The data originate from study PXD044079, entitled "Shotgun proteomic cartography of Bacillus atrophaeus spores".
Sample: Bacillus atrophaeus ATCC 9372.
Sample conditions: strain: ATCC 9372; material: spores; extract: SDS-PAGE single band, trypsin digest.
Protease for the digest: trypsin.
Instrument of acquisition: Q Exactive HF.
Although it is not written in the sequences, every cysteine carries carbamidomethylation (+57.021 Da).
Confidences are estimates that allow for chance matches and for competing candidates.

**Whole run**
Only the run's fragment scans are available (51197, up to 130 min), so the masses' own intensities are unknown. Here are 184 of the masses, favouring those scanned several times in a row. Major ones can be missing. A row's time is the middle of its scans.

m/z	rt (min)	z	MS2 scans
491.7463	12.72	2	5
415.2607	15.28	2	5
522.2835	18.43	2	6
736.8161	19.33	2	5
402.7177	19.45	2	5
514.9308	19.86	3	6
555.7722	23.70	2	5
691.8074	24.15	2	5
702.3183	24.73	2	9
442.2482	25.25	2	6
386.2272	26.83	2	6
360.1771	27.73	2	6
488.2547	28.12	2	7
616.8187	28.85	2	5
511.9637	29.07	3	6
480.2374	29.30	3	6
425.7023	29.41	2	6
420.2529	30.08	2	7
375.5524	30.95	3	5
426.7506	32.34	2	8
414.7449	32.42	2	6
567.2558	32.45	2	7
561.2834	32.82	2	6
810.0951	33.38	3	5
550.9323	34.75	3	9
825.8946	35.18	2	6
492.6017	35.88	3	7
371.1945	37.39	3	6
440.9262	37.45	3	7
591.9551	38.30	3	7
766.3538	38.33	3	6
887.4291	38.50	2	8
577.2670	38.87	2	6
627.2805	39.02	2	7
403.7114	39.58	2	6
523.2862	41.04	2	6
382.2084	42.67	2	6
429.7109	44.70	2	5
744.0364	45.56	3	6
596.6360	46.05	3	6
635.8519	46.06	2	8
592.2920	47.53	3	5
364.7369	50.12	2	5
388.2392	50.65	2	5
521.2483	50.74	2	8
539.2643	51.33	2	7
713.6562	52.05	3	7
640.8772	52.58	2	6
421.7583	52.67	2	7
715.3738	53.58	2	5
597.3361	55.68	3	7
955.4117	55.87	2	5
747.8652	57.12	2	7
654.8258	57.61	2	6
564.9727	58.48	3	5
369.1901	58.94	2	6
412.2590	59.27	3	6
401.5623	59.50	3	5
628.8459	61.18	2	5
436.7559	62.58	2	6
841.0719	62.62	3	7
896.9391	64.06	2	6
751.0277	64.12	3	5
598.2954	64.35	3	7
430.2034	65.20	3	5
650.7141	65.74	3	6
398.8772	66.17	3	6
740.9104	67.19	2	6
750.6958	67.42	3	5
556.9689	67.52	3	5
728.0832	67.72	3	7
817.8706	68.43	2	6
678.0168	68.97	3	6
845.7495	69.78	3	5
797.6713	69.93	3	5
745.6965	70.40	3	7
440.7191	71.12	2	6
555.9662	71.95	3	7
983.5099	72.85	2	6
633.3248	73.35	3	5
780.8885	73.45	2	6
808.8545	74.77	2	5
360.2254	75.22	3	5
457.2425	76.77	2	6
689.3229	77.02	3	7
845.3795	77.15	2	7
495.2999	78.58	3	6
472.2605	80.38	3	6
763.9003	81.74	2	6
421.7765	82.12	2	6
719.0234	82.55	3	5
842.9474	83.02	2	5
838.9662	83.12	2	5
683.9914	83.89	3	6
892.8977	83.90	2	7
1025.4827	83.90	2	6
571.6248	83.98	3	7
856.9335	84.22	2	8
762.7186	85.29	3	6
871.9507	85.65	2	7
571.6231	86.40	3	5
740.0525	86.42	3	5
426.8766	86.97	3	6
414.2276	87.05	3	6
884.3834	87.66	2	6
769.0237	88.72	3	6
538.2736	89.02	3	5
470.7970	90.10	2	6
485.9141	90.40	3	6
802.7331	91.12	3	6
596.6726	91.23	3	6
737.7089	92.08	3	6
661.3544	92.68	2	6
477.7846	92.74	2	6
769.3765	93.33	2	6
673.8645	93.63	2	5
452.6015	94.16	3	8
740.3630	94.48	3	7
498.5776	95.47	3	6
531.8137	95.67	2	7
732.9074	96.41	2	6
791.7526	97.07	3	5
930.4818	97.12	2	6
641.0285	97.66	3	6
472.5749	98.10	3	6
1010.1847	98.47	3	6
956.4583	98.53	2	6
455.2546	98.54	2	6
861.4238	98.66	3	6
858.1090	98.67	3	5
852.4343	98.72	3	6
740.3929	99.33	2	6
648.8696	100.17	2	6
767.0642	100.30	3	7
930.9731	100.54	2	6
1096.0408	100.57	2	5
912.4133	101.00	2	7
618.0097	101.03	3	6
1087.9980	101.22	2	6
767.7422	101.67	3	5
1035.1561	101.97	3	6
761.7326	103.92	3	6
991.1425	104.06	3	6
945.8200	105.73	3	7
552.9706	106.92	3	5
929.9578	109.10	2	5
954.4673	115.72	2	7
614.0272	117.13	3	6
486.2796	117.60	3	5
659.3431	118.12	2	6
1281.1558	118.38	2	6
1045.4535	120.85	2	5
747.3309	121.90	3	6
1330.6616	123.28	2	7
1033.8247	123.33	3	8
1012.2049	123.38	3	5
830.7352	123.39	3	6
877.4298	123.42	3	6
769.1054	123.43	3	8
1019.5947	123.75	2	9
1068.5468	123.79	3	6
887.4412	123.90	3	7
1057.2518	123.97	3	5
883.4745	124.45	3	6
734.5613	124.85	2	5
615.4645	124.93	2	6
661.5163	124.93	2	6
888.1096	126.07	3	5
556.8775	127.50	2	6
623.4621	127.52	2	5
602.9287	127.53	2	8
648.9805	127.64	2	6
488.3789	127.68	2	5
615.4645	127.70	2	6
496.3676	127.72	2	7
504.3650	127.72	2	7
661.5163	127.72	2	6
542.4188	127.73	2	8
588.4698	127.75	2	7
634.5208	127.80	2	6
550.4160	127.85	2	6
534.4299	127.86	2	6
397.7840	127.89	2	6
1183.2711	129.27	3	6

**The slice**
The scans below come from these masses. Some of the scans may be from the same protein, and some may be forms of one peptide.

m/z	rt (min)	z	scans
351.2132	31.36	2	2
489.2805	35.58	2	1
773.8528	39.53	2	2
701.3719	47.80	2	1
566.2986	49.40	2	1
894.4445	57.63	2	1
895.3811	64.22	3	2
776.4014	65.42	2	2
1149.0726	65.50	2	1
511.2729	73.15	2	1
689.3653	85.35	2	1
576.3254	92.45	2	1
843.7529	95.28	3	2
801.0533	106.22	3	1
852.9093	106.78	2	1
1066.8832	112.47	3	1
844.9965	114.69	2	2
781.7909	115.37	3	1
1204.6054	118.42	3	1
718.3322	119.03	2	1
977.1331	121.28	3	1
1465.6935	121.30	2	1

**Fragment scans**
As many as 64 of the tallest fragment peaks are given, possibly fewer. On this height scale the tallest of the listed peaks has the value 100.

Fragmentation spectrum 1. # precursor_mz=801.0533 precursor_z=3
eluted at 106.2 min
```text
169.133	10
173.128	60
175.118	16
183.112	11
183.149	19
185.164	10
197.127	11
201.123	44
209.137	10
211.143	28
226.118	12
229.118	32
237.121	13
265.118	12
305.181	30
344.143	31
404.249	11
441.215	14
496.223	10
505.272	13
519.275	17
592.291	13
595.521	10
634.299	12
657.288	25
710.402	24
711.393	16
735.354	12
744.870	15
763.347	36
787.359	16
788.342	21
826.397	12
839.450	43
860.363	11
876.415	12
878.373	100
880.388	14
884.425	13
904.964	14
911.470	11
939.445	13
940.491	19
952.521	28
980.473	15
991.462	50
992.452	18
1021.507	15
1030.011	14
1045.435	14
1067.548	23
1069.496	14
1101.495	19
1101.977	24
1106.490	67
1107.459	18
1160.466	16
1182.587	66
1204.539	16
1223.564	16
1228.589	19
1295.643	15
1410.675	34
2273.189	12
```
Best candidate: KPLEEIELDDLDLDEDDVSAK 0.99
Protein: Electron transfer flavoprotein subunit beta (BATR1942_12025, A0ABM5LZL8)
Matched peaks: 183.149 = internal PL-CO, 201.123 = y_2-NH3, 211.143 = internal PL, 229.118 = internal LD, 305.181 = y_3, 344.143 = internal LDD, 404.249 = y_4, 496.223 = y_9++, 519.275 = y_5, 634.299 = y_6, 710.402 = b_6, 763.347 = y_7, 839.450 = b_7, 860.363 = y_8-H2O, 878.373 = y_8, 884.425 = b_15++, 952.521 = b_8, 991.462 = y_9, 1067.548 = b_9, 1106.490 = y_10, 1182.587 = b_10, 1410.675 = b_12

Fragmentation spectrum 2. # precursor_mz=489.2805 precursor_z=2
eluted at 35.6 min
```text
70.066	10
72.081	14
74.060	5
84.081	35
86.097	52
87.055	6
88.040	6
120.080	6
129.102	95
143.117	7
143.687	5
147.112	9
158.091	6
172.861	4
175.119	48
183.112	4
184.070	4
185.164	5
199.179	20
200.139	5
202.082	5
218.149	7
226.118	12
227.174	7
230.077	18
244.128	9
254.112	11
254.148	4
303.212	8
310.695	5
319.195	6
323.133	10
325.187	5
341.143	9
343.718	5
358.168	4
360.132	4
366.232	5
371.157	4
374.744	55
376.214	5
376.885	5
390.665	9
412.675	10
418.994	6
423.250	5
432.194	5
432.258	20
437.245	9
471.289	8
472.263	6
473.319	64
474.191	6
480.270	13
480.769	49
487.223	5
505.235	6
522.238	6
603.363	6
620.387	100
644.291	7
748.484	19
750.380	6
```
Best candidate: no confident match

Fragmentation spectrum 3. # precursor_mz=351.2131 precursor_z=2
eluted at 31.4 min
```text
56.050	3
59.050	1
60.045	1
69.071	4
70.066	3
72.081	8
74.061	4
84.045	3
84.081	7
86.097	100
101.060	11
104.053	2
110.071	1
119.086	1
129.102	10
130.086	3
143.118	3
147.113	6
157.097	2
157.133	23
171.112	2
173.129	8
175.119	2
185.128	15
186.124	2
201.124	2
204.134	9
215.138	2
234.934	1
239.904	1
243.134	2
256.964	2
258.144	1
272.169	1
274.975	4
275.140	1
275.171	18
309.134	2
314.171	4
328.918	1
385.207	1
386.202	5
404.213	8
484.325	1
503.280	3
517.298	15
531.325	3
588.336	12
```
Best candidate: IAIEAGK 0.99
Protein: Electron transfer flavoprotein subunit beta (BATR1942_12025, A0ABM5LZL8)
Matched peaks: 84.045 = imm(E-H2O), 84.081 = imm(K-NH3), 86.097 = imm(L/I), 129.102 = y_1-H2O, 130.086 = y_1-NH3, 147.113 = y_1, 157.133 = a_2, 185.128 = b_2, 186.124 = y_2-H2O, 204.134 = y_2, 215.138 = internal IE-CO, 243.134 = internal IE, 258.144 = y_3-NH3, 275.171 = y_3, 314.171 = internal AIE, 385.207 = internal AIEA, 386.202 = y_4-H2O, 404.213 = y_4, 517.298 = y_5, 588.336 = y_6

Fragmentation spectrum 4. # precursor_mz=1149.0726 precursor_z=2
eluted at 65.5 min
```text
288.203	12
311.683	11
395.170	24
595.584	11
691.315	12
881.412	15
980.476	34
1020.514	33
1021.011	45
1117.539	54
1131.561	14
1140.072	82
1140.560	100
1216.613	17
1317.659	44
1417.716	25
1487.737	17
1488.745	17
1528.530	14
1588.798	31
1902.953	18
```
Best candidate: EQHGGSITAVTVGGEEAEKELR 0.90
Protein: Electron transfer flavoprotein subunit beta (BATR1942_12025, A0ABM5LZL8)
Matched peaks: 288.203 = y_2, 395.170 = b_3, 691.315 = b_7-H2O, 881.412 = b_9, 980.476 = b_10, 1020.514 = y_20++, 1021.011 = y_20++ 13C, 1117.539 = y_10, 1140.072 = precursor-H2O++, 1140.560 = precursor-NH3++, 1216.613 = y_11, 1317.659 = y_12, 1588.798 = y_15, 1902.953 = y_19

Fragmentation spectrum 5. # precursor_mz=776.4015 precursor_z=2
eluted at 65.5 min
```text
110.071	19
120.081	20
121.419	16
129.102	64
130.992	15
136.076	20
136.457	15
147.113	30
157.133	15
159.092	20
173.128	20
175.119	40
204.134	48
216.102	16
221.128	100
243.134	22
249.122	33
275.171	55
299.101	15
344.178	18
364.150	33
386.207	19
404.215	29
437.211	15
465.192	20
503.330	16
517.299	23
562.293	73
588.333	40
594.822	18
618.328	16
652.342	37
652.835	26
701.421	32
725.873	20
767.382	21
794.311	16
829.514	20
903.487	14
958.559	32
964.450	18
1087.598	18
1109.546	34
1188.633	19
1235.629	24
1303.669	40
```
Against scan 3, this peptide measures about 850.38 Da heavier. Recurring here: scan 3's y_1, y_2, y_3, y_4, y_5 and y_6.
Best candidate: TFDTEEKIAIEAGK 0.99
Protein: Electron transfer flavoprotein subunit beta (BATR1942_12025, A0ABM5LZL8)
Matched peaks: 120.081 = imm(F), 129.102 = y_1-H2O, 147.113 = y_1, 204.134 = y_2, 221.128 = a_2, 243.134 = internal IE, 249.122 = b_2, 275.171 = y_3, 364.150 = b_3, 386.207 = y_4-H2O, 404.215 = y_4, 465.192 = b_4, 517.299 = y_5, 588.333 = y_6, 594.822 = y_11++, 652.342 = y_12++, 701.421 = y_7, 725.873 = y_13++, 767.382 = precursor-H2O++, 829.514 = y_8, 958.559 = y_9, 964.450 = b_8, 1087.598 = y_10, 1188.633 = y_11, 1303.669 = y_12

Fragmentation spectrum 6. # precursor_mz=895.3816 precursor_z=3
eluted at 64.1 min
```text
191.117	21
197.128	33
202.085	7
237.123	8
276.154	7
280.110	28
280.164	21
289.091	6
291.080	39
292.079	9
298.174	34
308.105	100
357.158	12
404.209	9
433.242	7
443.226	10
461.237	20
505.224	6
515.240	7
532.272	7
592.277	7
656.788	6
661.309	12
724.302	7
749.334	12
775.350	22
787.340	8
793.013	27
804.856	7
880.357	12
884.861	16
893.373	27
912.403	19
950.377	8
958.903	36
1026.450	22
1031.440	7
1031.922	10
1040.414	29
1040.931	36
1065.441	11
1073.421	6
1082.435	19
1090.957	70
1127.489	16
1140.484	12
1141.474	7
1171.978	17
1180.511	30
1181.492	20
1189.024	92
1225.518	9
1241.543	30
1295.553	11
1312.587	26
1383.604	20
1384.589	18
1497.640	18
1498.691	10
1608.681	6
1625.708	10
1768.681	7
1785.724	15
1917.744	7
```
Best candidate: FCPVTYMCQNAANTNHNEQQEK 0.99
Protein: Inner membrane protein YgaP-like transmembrane domain-containing protein (BATR1942_00805, A0ABN3Z5C4)
Matched peaks: 197.128 = internal PV, 276.154 = y_2, 280.110 = a_2, 280.164 = internal PVT-H2O, 289.091 = internal CQ, 298.174 = internal PVT, 308.105 = b_2, 357.158 = internal CPV, 404.209 = y_3, 461.237 = internal PVTY, 505.224 = y_8-NH3++, 515.240 = y_4-NH3, 532.272 = y_4, 592.277 = internal PVTYM, 656.788 = y_11++, 661.309 = y_5, 749.334 = y_13++, 775.350 = y_6, 804.856 = y_14-NH3++, 884.861 = y_15-NH3++, 893.373 = y_15++, 912.403 = y_7, 950.377 = y_16-NH3++, 958.903 = y_16++, 1026.450 = y_8, 1031.440 = y_17-H2O++, 1031.922 = y_17-NH3++, 1040.414 = y_17++, 1082.435 = y_18-NH3++, 1090.957 = y_18++, 1127.489 = y_9, 1140.484 = y_19++, 1180.511 = y_20-NH3++, 1189.024 = y_20++, 1241.543 = y_10, 1295.553 = y_11-NH3, 1312.587 = y_11, 1383.604 = y_12, 1497.640 = y_13, 1608.681 = y_14-NH3, 1625.708 = y_14, 1768.681 = y_15-NH3, 1785.724 = y_15

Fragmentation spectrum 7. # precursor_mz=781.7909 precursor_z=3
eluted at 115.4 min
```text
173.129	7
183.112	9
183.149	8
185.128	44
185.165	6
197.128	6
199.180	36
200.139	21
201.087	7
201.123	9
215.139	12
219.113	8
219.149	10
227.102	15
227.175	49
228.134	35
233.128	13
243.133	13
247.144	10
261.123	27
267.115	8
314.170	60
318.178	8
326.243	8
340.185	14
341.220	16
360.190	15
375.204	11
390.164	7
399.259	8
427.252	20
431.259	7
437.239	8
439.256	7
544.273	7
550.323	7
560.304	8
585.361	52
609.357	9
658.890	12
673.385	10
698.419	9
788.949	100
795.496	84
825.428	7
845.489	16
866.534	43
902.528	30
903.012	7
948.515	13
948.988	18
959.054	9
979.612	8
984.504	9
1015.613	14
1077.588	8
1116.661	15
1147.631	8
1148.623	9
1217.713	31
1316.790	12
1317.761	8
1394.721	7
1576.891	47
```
Best candidate: LAELLNIPYVTTITKLEINGK 0.99
Protein: Electron transfer flavoprotein subunit beta (BATR1942_12025, A0ABM5LZL8)
Matched peaks: 185.128 = b_2, 314.170 = b_3, 318.178 = y_3, 341.220 = internal LLN, 360.190 = internal PYV, 399.259 = a_4, 427.252 = b_4, 431.259 = y_4, 550.323 = y_10-NH3++, 560.304 = y_5, 609.357 = y_11++, 658.890 = y_12++, 673.385 = y_6, 788.949 = y_14++, 845.489 = y_15++, 902.528 = y_8, 959.054 = y_17++, 1015.613 = y_9, 1116.661 = y_10, 1217.713 = y_11, 1576.891 = y_14

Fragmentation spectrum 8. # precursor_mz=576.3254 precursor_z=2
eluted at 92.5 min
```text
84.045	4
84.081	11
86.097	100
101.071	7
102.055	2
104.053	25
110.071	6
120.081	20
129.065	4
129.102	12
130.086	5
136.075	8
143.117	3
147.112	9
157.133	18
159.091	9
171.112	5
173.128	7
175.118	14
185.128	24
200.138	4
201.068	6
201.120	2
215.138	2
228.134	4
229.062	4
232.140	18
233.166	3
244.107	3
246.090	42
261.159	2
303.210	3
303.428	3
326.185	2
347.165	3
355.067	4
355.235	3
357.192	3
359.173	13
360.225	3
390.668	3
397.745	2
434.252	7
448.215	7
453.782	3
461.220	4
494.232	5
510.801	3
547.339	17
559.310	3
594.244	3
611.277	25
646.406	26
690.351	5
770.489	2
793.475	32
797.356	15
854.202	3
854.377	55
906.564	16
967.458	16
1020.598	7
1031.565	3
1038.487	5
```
Best candidate: MNLFVLMKR 0.99
Protein: Electron transfer flavoprotein subunit beta (BATR1942_12025, A0ABM5LZL8)
Matched peaks: 84.081 = imm(K-NH3), 86.097 = imm(L/I), 104.053 = imm(M), 120.081 = imm(F), 175.118 = y_1, 200.138 = internal NL-CO, 228.134 = internal NL, 229.062 = b_2-NH3, 233.166 = internal LF-CO, 246.090 = b_2, 261.159 = internal LF, 303.210 = y_2, 359.173 = b_3, 360.225 = internal LFV, 434.252 = y_3, 453.782 = y_7++, 510.801 = y_8++, 547.339 = y_4, 646.406 = y_5, 793.475 = y_6, 906.564 = y_7, 1020.598 = y_8
Likely interfering peptide: LAIGWYTDGR (2+), giving 185.128 = b_2, 232.140 = y_2, 347.165 = y_3, 355.235 = b_4, 448.215 = y_4, 611.277 = y_5, 797.356 = y_6, 854.377 = y_7, 967.458 = y_8

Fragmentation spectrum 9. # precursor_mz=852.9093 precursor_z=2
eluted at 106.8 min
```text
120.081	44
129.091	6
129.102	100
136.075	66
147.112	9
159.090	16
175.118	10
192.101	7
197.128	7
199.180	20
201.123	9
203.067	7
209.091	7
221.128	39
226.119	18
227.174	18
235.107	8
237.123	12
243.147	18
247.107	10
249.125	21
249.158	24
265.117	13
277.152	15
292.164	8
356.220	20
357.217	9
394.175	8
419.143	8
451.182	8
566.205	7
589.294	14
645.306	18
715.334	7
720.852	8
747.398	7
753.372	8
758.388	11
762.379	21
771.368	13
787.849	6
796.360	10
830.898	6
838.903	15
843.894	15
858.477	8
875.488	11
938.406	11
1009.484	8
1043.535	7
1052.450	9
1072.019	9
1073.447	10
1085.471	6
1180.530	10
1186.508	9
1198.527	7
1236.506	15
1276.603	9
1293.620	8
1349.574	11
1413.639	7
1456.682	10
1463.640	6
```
Best candidate: AHASSCALGTRTNSSGK 0.50
Protein: Lactococcin 972 family bacteriocin (BATR1942_20265, A0ABN3ZK52), if the peptide is right
Matched peaks: 129.102 = y_1-H2O, 147.112 = y_1, 843.894 = precursor-H2O++, 938.406 = b_10-H2O

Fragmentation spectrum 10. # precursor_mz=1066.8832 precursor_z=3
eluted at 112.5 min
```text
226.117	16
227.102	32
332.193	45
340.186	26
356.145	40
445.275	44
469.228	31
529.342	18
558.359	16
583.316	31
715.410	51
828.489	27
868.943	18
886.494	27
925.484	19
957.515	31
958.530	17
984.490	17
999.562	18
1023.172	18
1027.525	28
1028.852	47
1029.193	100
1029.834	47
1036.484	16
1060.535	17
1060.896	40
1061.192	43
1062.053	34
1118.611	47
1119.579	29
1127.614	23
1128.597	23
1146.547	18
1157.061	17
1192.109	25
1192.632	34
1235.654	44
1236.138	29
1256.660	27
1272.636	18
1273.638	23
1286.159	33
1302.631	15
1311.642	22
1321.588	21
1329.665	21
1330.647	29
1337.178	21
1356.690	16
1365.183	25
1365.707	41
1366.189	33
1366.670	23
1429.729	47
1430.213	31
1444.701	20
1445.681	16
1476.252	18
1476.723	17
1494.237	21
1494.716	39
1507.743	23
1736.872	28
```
Best candidate: unassigned

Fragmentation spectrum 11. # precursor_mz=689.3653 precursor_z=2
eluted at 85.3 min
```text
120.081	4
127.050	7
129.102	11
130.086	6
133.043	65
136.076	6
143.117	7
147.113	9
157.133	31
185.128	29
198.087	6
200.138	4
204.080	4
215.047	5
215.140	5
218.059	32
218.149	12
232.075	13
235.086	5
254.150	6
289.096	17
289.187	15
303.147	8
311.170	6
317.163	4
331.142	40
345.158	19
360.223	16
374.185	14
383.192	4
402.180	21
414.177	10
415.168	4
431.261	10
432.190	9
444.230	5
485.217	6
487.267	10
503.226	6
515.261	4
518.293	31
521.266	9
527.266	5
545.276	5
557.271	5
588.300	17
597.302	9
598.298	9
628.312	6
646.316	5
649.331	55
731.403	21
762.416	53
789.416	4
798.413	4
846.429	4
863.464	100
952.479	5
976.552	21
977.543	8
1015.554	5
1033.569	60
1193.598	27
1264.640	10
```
Best candidate: IACGLTLMSAAAAK 0.99
Protein: Inner membrane protein YgaP-like transmembrane domain-containing protein (BATR1942_00805, A0ABN3Z5C4)
Matched peaks: 129.102 = y_1-H2O, 130.086 = y_1-NH3, 133.043 = imm(C(cam)), 147.113 = y_1, 157.133 = a_2, 185.128 = b_2, 200.138 = y_2-H2O, 204.080 = internal AC-CO, 215.140 = internal LT, 218.059 = internal CG, 218.149 = y_2, 232.075 = internal AC, 289.096 = internal ACG, 289.187 = y_3, 317.163 = a_3, 331.142 = internal CGL, 345.158 = b_3, 360.223 = y_4, 374.185 = a_4, 402.180 = b_4, 431.261 = y_5, 432.190 = internal CGLT, 487.267 = a_5, 515.261 = b_5, 518.293 = y_6, 588.300 = y_12-H2O++, 597.302 = y_12++, 598.298 = b_6-H2O, 649.331 = y_7, 762.416 = y_8, 863.464 = y_9, 976.552 = y_10, 1015.554 = y_11-H2O, 1033.569 = y_11, 1193.598 = y_12, 1264.640 = y_13

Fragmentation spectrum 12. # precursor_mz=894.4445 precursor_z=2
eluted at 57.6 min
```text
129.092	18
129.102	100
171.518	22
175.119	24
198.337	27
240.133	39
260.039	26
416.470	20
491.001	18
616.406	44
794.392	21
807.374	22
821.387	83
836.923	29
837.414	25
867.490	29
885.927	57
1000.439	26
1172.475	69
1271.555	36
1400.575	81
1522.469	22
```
Best candidate: DANAERDVEGDVEKIK 0.90
Protein: Electron transfer flavoprotein subunit beta (BATR1942_12025, A0ABM5LZL8)
Matched peaks: 129.102 = y_1-H2O, 616.406 = y_5, 821.387 = b_15++, 836.923 = y_15++, 885.927 = precursor-NH3++, 1000.439 = b_9, 1172.475 = b_11, 1271.555 = b_12, 1400.575 = b_13

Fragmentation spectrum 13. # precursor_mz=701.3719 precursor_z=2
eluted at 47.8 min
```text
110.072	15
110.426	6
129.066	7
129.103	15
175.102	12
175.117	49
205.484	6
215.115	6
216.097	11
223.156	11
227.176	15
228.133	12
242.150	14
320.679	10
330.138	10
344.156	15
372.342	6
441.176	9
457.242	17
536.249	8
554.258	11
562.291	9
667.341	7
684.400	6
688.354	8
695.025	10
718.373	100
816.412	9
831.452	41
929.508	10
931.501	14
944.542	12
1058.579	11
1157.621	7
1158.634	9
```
Best candidate: GTGQNSTVAILANR 0.40
Protein: Plipastatin synthetase (BATR1942_07220, A0ABN3ZAB0), if the peptide is right
Matched peaks: 175.117 = y_1, 216.097 = b_3, 330.138 = internal QNS, 344.156 = b_4, 441.176 = b_5-NH3, 944.542 = y_9, 1058.579 = y_10

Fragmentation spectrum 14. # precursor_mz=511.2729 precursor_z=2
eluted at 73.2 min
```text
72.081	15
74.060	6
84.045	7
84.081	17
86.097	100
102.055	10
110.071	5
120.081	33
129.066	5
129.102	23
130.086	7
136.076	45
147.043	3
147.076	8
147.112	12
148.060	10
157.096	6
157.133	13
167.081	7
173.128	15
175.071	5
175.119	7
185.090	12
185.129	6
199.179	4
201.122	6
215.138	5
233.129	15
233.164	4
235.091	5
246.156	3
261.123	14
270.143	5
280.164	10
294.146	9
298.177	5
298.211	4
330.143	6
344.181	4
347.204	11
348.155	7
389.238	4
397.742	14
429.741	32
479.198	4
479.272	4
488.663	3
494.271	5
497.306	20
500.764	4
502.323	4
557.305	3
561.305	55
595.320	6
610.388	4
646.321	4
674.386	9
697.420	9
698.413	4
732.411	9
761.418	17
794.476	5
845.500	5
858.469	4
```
Best candidate: YPSLPGIM(+15.99)K 0.99
Protein: Electron transfer flavoprotein subunit beta (BATR1942_12025, A0ABM5LZL8)
Matched peaks: 84.081 = imm(K-NH3), 86.097 = imm(L/I), 129.102 = y_1-H2O, 130.086 = y_1-NH3, 136.076 = imm(Y), 147.112 = y_1, 157.096 = internal PS-CO, 167.081 = internal PS-H2O, 173.128 = internal SL-CO, 185.090 = internal PS, 201.122 = internal SL, 233.129 = a_2, 261.123 = b_2, 280.164 = internal PSL-H2O, 294.146 = y_2, 298.177 = internal PSL, 330.143 = b_3-H2O, 348.155 = b_3, 397.742 = y_8-CH4SO++, 429.741 = y_8++, 479.272 = precursor-CH4SO++, 497.306 = y_5-CH4SO, 561.305 = y_5, 610.388 = y_6-CH4SO, 674.386 = y_6, 697.420 = y_7-CH4SO, 761.418 = y_7, 794.476 = y_8-CH4SO, 858.469 = y_8

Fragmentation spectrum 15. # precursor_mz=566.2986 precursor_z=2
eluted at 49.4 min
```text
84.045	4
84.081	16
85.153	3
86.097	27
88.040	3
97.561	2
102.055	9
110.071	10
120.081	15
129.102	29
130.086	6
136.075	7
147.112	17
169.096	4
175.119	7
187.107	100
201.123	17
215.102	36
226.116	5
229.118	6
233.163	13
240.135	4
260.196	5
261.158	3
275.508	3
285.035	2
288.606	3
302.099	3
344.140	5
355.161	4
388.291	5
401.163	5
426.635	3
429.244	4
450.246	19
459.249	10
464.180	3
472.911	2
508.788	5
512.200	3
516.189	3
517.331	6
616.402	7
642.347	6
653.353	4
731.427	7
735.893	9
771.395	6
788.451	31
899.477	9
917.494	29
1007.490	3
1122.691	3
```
Relative to scan 12, this peptide measures about 656.29 Da lighter. Recurring here: that scan's y_5. Shifted by that mass, divided by the ion's charge: that scan's b_9 to 344.140 (b_3 here), b_11 to 516.189 (b_5 here), y_15++ to 508.788 (y_9++ here).
Best candidate: DVEGDVEKIK 0.99
Protein: Electron transfer flavoprotein subunit beta (BATR1942_12025, A0ABM5LZL8)
Matched peaks: 84.045 = imm(E-H2O), 84.081 = imm(K-NH3), 86.097 = imm(L/I), 88.040 = a_1, 102.055 = imm(E), 129.102 = y_1-H2O, 130.086 = y_1-NH3, 147.112 = y_1, 187.107 = a_2, 201.123 = internal VE-CO, 215.102 = b_2, 229.118 = internal VE, 260.196 = y_2, 302.099 = internal EGD, 344.140 = b_3, 388.291 = y_3, 401.163 = b_4, 450.246 = y_8-H2O++, 459.249 = y_8++, 508.788 = y_9++, 516.189 = b_5, 517.331 = y_4, 616.402 = y_5, 731.427 = y_6, 788.451 = y_7, 899.477 = y_8-H2O, 917.494 = y_8

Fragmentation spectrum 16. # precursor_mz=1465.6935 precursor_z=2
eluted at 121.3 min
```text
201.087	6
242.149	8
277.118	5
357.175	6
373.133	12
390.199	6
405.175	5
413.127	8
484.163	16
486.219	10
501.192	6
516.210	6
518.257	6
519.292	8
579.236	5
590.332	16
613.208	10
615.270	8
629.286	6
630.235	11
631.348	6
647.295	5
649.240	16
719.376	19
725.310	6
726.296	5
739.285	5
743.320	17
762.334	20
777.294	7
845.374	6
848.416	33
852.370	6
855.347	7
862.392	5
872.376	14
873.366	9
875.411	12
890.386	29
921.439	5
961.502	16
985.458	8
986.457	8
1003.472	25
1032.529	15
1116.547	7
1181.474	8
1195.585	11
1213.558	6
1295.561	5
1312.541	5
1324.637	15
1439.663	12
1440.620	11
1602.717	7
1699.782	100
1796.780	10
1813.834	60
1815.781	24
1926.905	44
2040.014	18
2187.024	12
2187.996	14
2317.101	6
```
Best candidate: IQDEGAEFIINPYDEYAIEEAMQLK at M+1 0.99
Protein: Electron transfer flavoprotein subunit beta (BATR1942_12025, A0ABM5LZL8)
Matched peaks: 201.087 = internal AE, 242.149 = b_2, 277.118 = internal EF, 357.175 = b_3, 373.133 = internal QDE, 390.199 = internal EFI, 405.175 = internal GAEF, 486.219 = b_4, 519.292 = y_4, 590.332 = y_5, 719.376 = y_6, 725.310 = b_7-H2O, 726.296 = b_7-NH3, 743.320 = b_7, 848.416 = y_7, 862.392 = a_8, 872.376 = b_8-H2O, 873.366 = b_8-NH3, 890.386 = b_8, 961.502 = y_8, 985.458 = b_9-H2O, 986.457 = b_9-NH3, 1003.472 = b_9, 1032.529 = y_9, 1116.547 = b_10, 1195.585 = y_10, 1213.558 = b_11-NH3, 1324.637 = y_11, 1439.663 = y_12, 1602.717 = y_13, 1699.782 = y_14, 1796.780 = y_15-NH3, 1813.834 = y_15, 1926.905 = y_16, 2040.014 = y_17

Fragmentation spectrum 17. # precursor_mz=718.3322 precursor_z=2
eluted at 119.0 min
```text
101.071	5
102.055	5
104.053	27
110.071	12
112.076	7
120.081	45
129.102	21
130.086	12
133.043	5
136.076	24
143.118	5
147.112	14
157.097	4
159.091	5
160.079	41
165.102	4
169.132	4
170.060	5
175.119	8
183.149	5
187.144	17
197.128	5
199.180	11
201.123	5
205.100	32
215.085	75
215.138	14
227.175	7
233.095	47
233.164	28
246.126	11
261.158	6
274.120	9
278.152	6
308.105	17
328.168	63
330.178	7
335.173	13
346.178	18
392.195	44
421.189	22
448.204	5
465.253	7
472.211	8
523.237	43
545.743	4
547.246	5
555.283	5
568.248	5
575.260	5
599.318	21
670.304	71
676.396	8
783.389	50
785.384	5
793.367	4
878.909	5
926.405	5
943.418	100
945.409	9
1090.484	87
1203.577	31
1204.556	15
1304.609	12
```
Best candidate: MTLFCIFMGGMK 0.99
Protein: Inner membrane protein YgaP-like transmembrane domain-containing protein (BATR1942_00805, A0ABN3Z5C4)
Matched peaks: 104.053 = imm(M), 120.081 = imm(F), 129.102 = y_1-H2O, 130.086 = y_1-NH3, 133.043 = imm(C(cam)), 147.112 = y_1, 187.144 = internal TL-CO, 197.128 = internal TL-H2O, 205.100 = a_2, 215.085 = b_2-H2O, 215.138 = internal TL, 233.095 = b_2, 233.164 = internal LF-CO, 246.126 = internal CI-CO, 261.158 = internal LF, 274.120 = internal CI, 278.152 = y_2, 308.105 = internal FC, 328.168 = b_3-H2O, 335.173 = y_3, 346.178 = b_3, 392.195 = y_4, 421.189 = internal LFC, 472.211 = y_8++, 523.237 = y_5, 545.743 = y_9++, 670.304 = y_6, 783.389 = y_7, 943.418 = y_8, 1090.484 = y_9, 1203.577 = y_10, 1304.609 = y_11

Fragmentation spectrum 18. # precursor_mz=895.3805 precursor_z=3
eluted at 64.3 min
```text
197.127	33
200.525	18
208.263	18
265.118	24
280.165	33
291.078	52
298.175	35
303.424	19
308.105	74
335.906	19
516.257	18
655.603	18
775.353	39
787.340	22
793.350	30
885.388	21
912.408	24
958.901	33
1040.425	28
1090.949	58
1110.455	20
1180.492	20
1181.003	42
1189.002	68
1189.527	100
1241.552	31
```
Same precursor as scan 6 and at about the same time. The peaks in common include that scan's b_2, y_6, y_7, y_10, y_16++, y_17++, y_18++ and y_20++.
Best candidate: FCPVTYMCQNAANTNHNEQQEK 0.90
Protein: Inner membrane protein YgaP-like transmembrane domain-containing protein (BATR1942_00805, A0ABN3Z5C4)
Matched peaks: 197.127 = internal PV, 265.118 = internal TY, 280.165 = internal PVT-H2O, 298.175 = internal PVT, 308.105 = b_2, 775.353 = y_6, 912.408 = y_7, 958.901 = y_16++, 1040.425 = y_17++, 1090.949 = y_18++, 1180.492 = y_20-NH3++, 1181.003 = y_20-NH3++ 13C, 1189.002 = y_20++, 1241.552 = y_10

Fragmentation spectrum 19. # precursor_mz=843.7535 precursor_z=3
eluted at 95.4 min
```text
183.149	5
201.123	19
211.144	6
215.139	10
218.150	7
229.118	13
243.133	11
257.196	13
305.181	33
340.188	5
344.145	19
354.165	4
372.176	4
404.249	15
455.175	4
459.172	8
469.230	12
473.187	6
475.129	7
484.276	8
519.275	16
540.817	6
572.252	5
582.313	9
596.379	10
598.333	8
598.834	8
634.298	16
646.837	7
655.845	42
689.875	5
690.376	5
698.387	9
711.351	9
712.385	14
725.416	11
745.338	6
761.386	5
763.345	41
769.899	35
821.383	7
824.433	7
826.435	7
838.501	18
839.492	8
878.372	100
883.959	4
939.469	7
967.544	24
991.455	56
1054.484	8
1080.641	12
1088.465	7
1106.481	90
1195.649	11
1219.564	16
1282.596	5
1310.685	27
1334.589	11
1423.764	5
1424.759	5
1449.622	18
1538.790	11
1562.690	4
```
Against scan 1, the neutral mass is about 128.10 Da heavier. The peaks in common include that scan's y_3, y_4, y_5, y_6, y_7, y_8, y_9 and y_10. Moved by the same mass: scan 1's b_6 to 838.501 (b_7 here), b_7 to 967.544 (b_8 here), b_9 to 1195.649 (b_10 here), b_10 to 1310.685 (b_11 here), b_12 to 1538.790 (b_13 here).
Best candidate: KKPLEEIELDDLDLDEDDVSAK 0.99
Protein: Electron transfer flavoprotein subunit beta (BATR1942_12025, A0ABM5LZL8)
Matched peaks: 183.149 = internal PL-CO, 201.123 = y_2-NH3, 211.144 = internal PL, 215.139 = internal LE-CO, 218.150 = y_2, 229.118 = internal LD, 243.133 = internal LE, 257.196 = b_2, 305.181 = y_3, 340.188 = internal PLE, 344.145 = internal LDD, 354.165 = internal LEE-H2O, 372.176 = internal LEE, 404.249 = y_4, 459.172 = internal DDLD, 469.230 = internal PLEE, 473.187 = internal ELDD, 475.129 = internal DEDD, 484.276 = b_8++, 519.275 = y_5, 540.817 = b_9++, 582.313 = internal PLEEI, 596.379 = b_5, 598.333 = b_10++, 598.834 = b_10++ 13C, 634.298 = y_6, 646.837 = b_11-H2O++, 655.845 = b_11++, 711.351 = internal PLEEIE, 712.385 = b_12++, 725.416 = b_6, 745.338 = y_7-H2O, 761.386 = b_13-NH3++, 763.345 = y_7, 769.899 = b_13++, 826.435 = b_14++, 838.501 = b_7, 878.372 = y_8, 883.959 = b_15++, 939.469 = b_16-H2O++, 967.544 = b_8, 991.455 = y_9, 1088.465 = y_10-H2O, 1106.481 = y_10, 1195.649 = b_10, 1219.564 = y_11, 1310.685 = b_11, 1334.589 = y_12, 1423.764 = b_12, 1424.759 = b_12 13C, 1449.622 = y_13, 1538.790 = b_13, 1562.690 = y_14

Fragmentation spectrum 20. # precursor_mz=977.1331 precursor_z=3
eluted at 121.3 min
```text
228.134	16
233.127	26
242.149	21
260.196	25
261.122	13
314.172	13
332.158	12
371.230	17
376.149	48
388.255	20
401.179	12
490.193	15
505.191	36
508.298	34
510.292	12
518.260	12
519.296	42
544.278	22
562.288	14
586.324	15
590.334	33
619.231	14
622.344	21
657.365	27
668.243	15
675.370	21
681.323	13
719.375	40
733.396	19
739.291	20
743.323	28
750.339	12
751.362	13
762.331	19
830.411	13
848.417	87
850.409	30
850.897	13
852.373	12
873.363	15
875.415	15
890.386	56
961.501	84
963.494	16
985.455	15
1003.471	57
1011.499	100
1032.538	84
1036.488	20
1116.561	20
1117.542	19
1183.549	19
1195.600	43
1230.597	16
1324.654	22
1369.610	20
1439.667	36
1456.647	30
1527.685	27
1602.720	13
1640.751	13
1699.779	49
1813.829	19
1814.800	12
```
Best candidate: IQDEGAEFIINPYDEYAIEEAMQLK 0.99
Protein: Electron transfer flavoprotein subunit beta (BATR1942_12025, A0ABM5LZL8)
Matched peaks: 228.134 = internal IN, 233.127 = internal PY-CO, 242.149 = b_2, 260.196 = y_2, 261.122 = internal PY, 314.172 = internal AIE, 371.230 = y_3-NH3, 376.149 = internal PYD, 388.255 = y_3, 490.193 = internal NPYD, 505.191 = internal PYDE, 519.296 = y_4, 590.334 = y_5, 719.375 = y_6, 739.291 = internal PYDEYA, 743.323 = b_7, 830.411 = y_7-H2O, 848.417 = y_7, 873.363 = b_8-NH3, 890.386 = b_8, 961.501 = y_8, 985.455 = b_9-H2O, 1003.471 = b_9, 1011.499 = y_17-H2O++, 1032.538 = y_9, 1116.561 = b_10, 1195.600 = y_10, 1230.597 = b_11, 1324.654 = y_11, 1439.667 = y_12, 1602.720 = y_13, 1699.779 = y_14, 1813.829 = y_15

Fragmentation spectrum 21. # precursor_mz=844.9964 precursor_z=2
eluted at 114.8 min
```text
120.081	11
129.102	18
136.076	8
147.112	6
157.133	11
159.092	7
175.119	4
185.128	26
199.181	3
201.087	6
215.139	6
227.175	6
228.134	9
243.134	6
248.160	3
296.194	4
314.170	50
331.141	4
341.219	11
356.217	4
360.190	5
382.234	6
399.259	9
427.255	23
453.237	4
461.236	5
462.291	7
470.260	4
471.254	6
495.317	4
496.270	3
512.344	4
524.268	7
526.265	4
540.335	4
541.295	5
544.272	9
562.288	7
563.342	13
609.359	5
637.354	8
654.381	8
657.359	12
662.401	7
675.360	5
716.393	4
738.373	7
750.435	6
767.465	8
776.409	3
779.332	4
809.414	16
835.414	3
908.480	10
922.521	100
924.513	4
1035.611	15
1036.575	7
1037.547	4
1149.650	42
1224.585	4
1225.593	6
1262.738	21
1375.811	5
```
Compared with scan 7, this peptide measures about 654.37 Da lighter. Recurring here: that scan's b_2, b_3 and b_4. Shifted by that mass: scan 7's y_8 to 248.160 (y_2 here), y_10 to 462.291 (y_4 here), y_11 to 563.342 (y_5 here), y_14 to 922.521 (y_8 here).
Best candidate: LAELLNIPYVTTITK 0.99
Protein: Electron transfer flavoprotein subunit beta (BATR1942_12025, A0ABM5LZL8)
Matched peaks: 129.102 = y_1-H2O, 136.076 = imm(Y), 147.112 = y_1, 157.133 = a_2, 185.128 = b_2, 199.181 = internal LL-CO, 201.087 = internal AE, 215.139 = internal TI, 227.175 = internal LL, 228.134 = internal LN, 243.134 = internal EL, 248.160 = y_2, 314.170 = b_3, 341.219 = internal LLN, 356.217 = internal ELL, 360.190 = internal PYV, 399.259 = a_4, 427.255 = b_4, 461.236 = internal PYVT, 462.291 = y_4, 470.260 = internal ELLN, 512.344 = a_5, 540.335 = b_5, 562.288 = internal PYVTT, 563.342 = y_5, 637.354 = b_6-NH3, 654.381 = b_6, 662.401 = y_6, 750.435 = b_7-NH3, 767.465 = b_7, 922.521 = y_8, 1035.611 = y_9, 1149.650 = y_10, 1262.738 = y_11, 1375.811 = y_12
Likely interfering peptide: ENKVPFFGICLGMQVASIEYAR (3+), giving 175.119 = y_1, 471.254 = b_4, 738.373 = y_6, 809.414 = y_7, 908.480 = y_8

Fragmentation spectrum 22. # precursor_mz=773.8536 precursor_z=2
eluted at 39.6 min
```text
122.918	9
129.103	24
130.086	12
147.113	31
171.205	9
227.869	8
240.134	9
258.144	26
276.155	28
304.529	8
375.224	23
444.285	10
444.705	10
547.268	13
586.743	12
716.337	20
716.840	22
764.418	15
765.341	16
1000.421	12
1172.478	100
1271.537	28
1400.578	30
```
Relative to scan 12, the neutral mass is about 241.18 Da lighter. The peaks in common include scan 12's b_9, b_11, b_12 and b_13. Shifted by that mass, divided by the ion's charge: that scan's y_5 to 375.224 (y_3 here), y_15++ to 716.337 (y_13++ here).
Best candidate: DANAERDVEGDVEK 0.90
Protein: Electron transfer flavoprotein subunit beta (BATR1942_12025, A0ABM5LZL8)
Matched peaks: 129.103 = y_1-H2O, 130.086 = y_1-NH3, 147.113 = y_1, 258.144 = y_2-H2O, 276.155 = y_2, 375.224 = y_3, 547.268 = y_5, 586.743 = b_11++, 716.337 = y_13++, 716.840 = y_13++ 13C, 765.341 = precursor-NH3++, 1000.421 = b_9, 1172.478 = b_11, 1271.537 = b_12, 1400.578 = b_13

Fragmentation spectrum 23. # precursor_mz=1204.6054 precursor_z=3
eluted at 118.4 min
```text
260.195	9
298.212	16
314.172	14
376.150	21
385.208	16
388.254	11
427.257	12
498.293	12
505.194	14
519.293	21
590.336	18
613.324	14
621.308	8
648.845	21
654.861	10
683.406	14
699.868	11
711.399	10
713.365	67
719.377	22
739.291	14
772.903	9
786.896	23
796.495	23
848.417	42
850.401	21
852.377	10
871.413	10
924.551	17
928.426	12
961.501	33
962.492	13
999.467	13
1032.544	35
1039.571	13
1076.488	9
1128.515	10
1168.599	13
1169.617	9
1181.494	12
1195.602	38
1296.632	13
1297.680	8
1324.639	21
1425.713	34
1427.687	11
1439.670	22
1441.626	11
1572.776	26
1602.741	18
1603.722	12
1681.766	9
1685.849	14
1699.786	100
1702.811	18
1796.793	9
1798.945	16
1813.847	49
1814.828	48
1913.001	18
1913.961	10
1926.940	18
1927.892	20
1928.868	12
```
Against scan 20, the neutral mass is about 682.42 Da heavier. The peaks in common include scan 20's y_8, y_9, y_10, y_11, y_12, y_13, y_14 and y_15. Shifted by that mass: that scan's b_2 to 924.551 (b_9 here), b_7 to 1425.713 (b_14 here), b_8 to 1572.776 (b_15 here), b_10 to 1798.945 (b_17 here), b_11 to 1913.001 (b_18 here).
Best candidate: IAIEAGKIQDEGAEFIINPYDEYAIEEAMQLK 0.99
Protein: Electron transfer flavoprotein subunit beta (BATR1942_12025, A0ABM5LZL8)
Matched peaks: 260.195 = y_2, 298.212 = b_3, 314.172 = internal AIE, 376.150 = internal PYD, 385.208 = internal AIEA, 388.254 = y_3, 427.257 = b_4, 498.293 = b_5, 505.194 = internal PYDE, 519.293 = y_4, 590.336 = y_5, 613.324 = b_12++, 648.845 = b_13++, 683.406 = b_7, 713.365 = b_14++, 719.377 = y_6, 739.291 = internal PYDEYA, 786.896 = b_15++, 796.495 = b_8, 848.417 = y_7, 850.401 = y_14++, 924.551 = b_9, 961.501 = y_8, 1032.544 = y_9, 1039.571 = b_10, 1168.599 = b_11, 1195.602 = y_10, 1324.639 = y_11, 1425.713 = b_14, 1439.670 = y_12, 1572.776 = b_15, 1602.741 = y_13, 1681.766 = y_14-H2O, 1685.849 = b_16, 1699.786 = y_14, 1796.793 = y_15-NH3, 1798.945 = b_17, 1813.847 = y_15, 1913.001 = b_18, 1926.940 = y_16

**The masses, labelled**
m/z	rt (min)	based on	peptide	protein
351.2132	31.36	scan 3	IAIEAGK	Electron transfer flavoprotein subunit beta (A0ABM5LZL8)
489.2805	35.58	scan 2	unknown	-
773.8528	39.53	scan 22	DANAERDVEGDVEK	Electron transfer flavoprotein subunit beta (A0ABM5LZL8)
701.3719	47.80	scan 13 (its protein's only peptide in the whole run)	GTGQNSTVAILANR (only a guess)	Plipastatin synthetase (A0ABN3ZAB0), if the peptide is right (rests on one peptide)
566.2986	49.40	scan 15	DVEGDVEKIK	Electron transfer flavoprotein subunit beta (A0ABM5LZL8)
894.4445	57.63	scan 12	DANAERDVEGDVEKIK	Electron transfer flavoprotein subunit beta (A0ABM5LZL8)
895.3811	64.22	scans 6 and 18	FCPVTYMCQNAANTNHNEQQEK	Inner membrane protein YgaP-like transmembrane domain-containing protein (A0ABN3Z5C4)
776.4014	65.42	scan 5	TFDTEEKIAIEAGK	Electron transfer flavoprotein subunit beta (A0ABM5LZL8)
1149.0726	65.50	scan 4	EQHGGSITAVTVGGEEAEKELR	Electron transfer flavoprotein subunit beta (A0ABM5LZL8)
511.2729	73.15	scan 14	YPSLPGIM(+15.99)K	Electron transfer flavoprotein subunit beta (A0ABM5LZL8)
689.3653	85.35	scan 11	IACGLTLMSAAAAK	Inner membrane protein YgaP-like transmembrane domain-containing protein (A0ABN3Z5C4)
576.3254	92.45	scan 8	MNLFVLMKR	Electron transfer flavoprotein subunit beta (A0ABM5LZL8)
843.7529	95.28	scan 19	KKPLEEIELDDLDLDEDDVSAK	Electron transfer flavoprotein subunit beta (A0ABM5LZL8)
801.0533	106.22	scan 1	KPLEEIELDDLDLDEDDVSAK	Electron transfer flavoprotein subunit beta (A0ABM5LZL8)
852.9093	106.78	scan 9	AHASSCALGTRTNSSGK (uncertain)	Lactococcin 972 family bacteriocin (A0ABN3ZK52), if the peptide is right
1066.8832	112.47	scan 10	unknown	-
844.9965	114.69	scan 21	LAELLNIPYVTTITK	Electron transfer flavoprotein subunit beta (A0ABM5LZL8)
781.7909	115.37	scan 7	LAELLNIPYVTTITKLEINGK	Electron transfer flavoprotein subunit beta (A0ABM5LZL8)
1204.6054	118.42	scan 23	IAIEAGKIQDEGAEFIINPYDEYAIEEAMQLK	Electron transfer flavoprotein subunit beta (A0ABM5LZL8)
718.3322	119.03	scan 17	MTLFCIFMGGMK	Inner membrane protein YgaP-like transmembrane domain-containing protein (A0ABN3Z5C4)
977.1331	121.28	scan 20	IQDEGAEFIINPYDEYAIEEAMQLK	Electron transfer flavoprotein subunit beta (A0ABM5LZL8)
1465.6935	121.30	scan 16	IQDEGAEFIINPYDEYAIEEAMQLK at M+1	Electron transfer flavoprotein subunit beta (A0ABM5LZL8)

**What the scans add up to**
- Scans 1, 3, 4, 5, 7, 8, 12, 14, 15, 16, 19, 20, 21, 22 and 23: 14 peptides of Electron transfer flavoprotein subunit beta (BATR1942_12025, A0ABM5LZL8). These scans cover residues 1-70, 131-167, 185-193 and 196-217 of its 257 residues.
- Scans 6, 11, 17 and 18: 3 peptides of Inner membrane protein YgaP-like transmembrane domain-containing protein (BATR1942_00805, A0ABN3Z5C4). These scans cover residues 14-27, 36-47 and 55-76 of its 76 residues.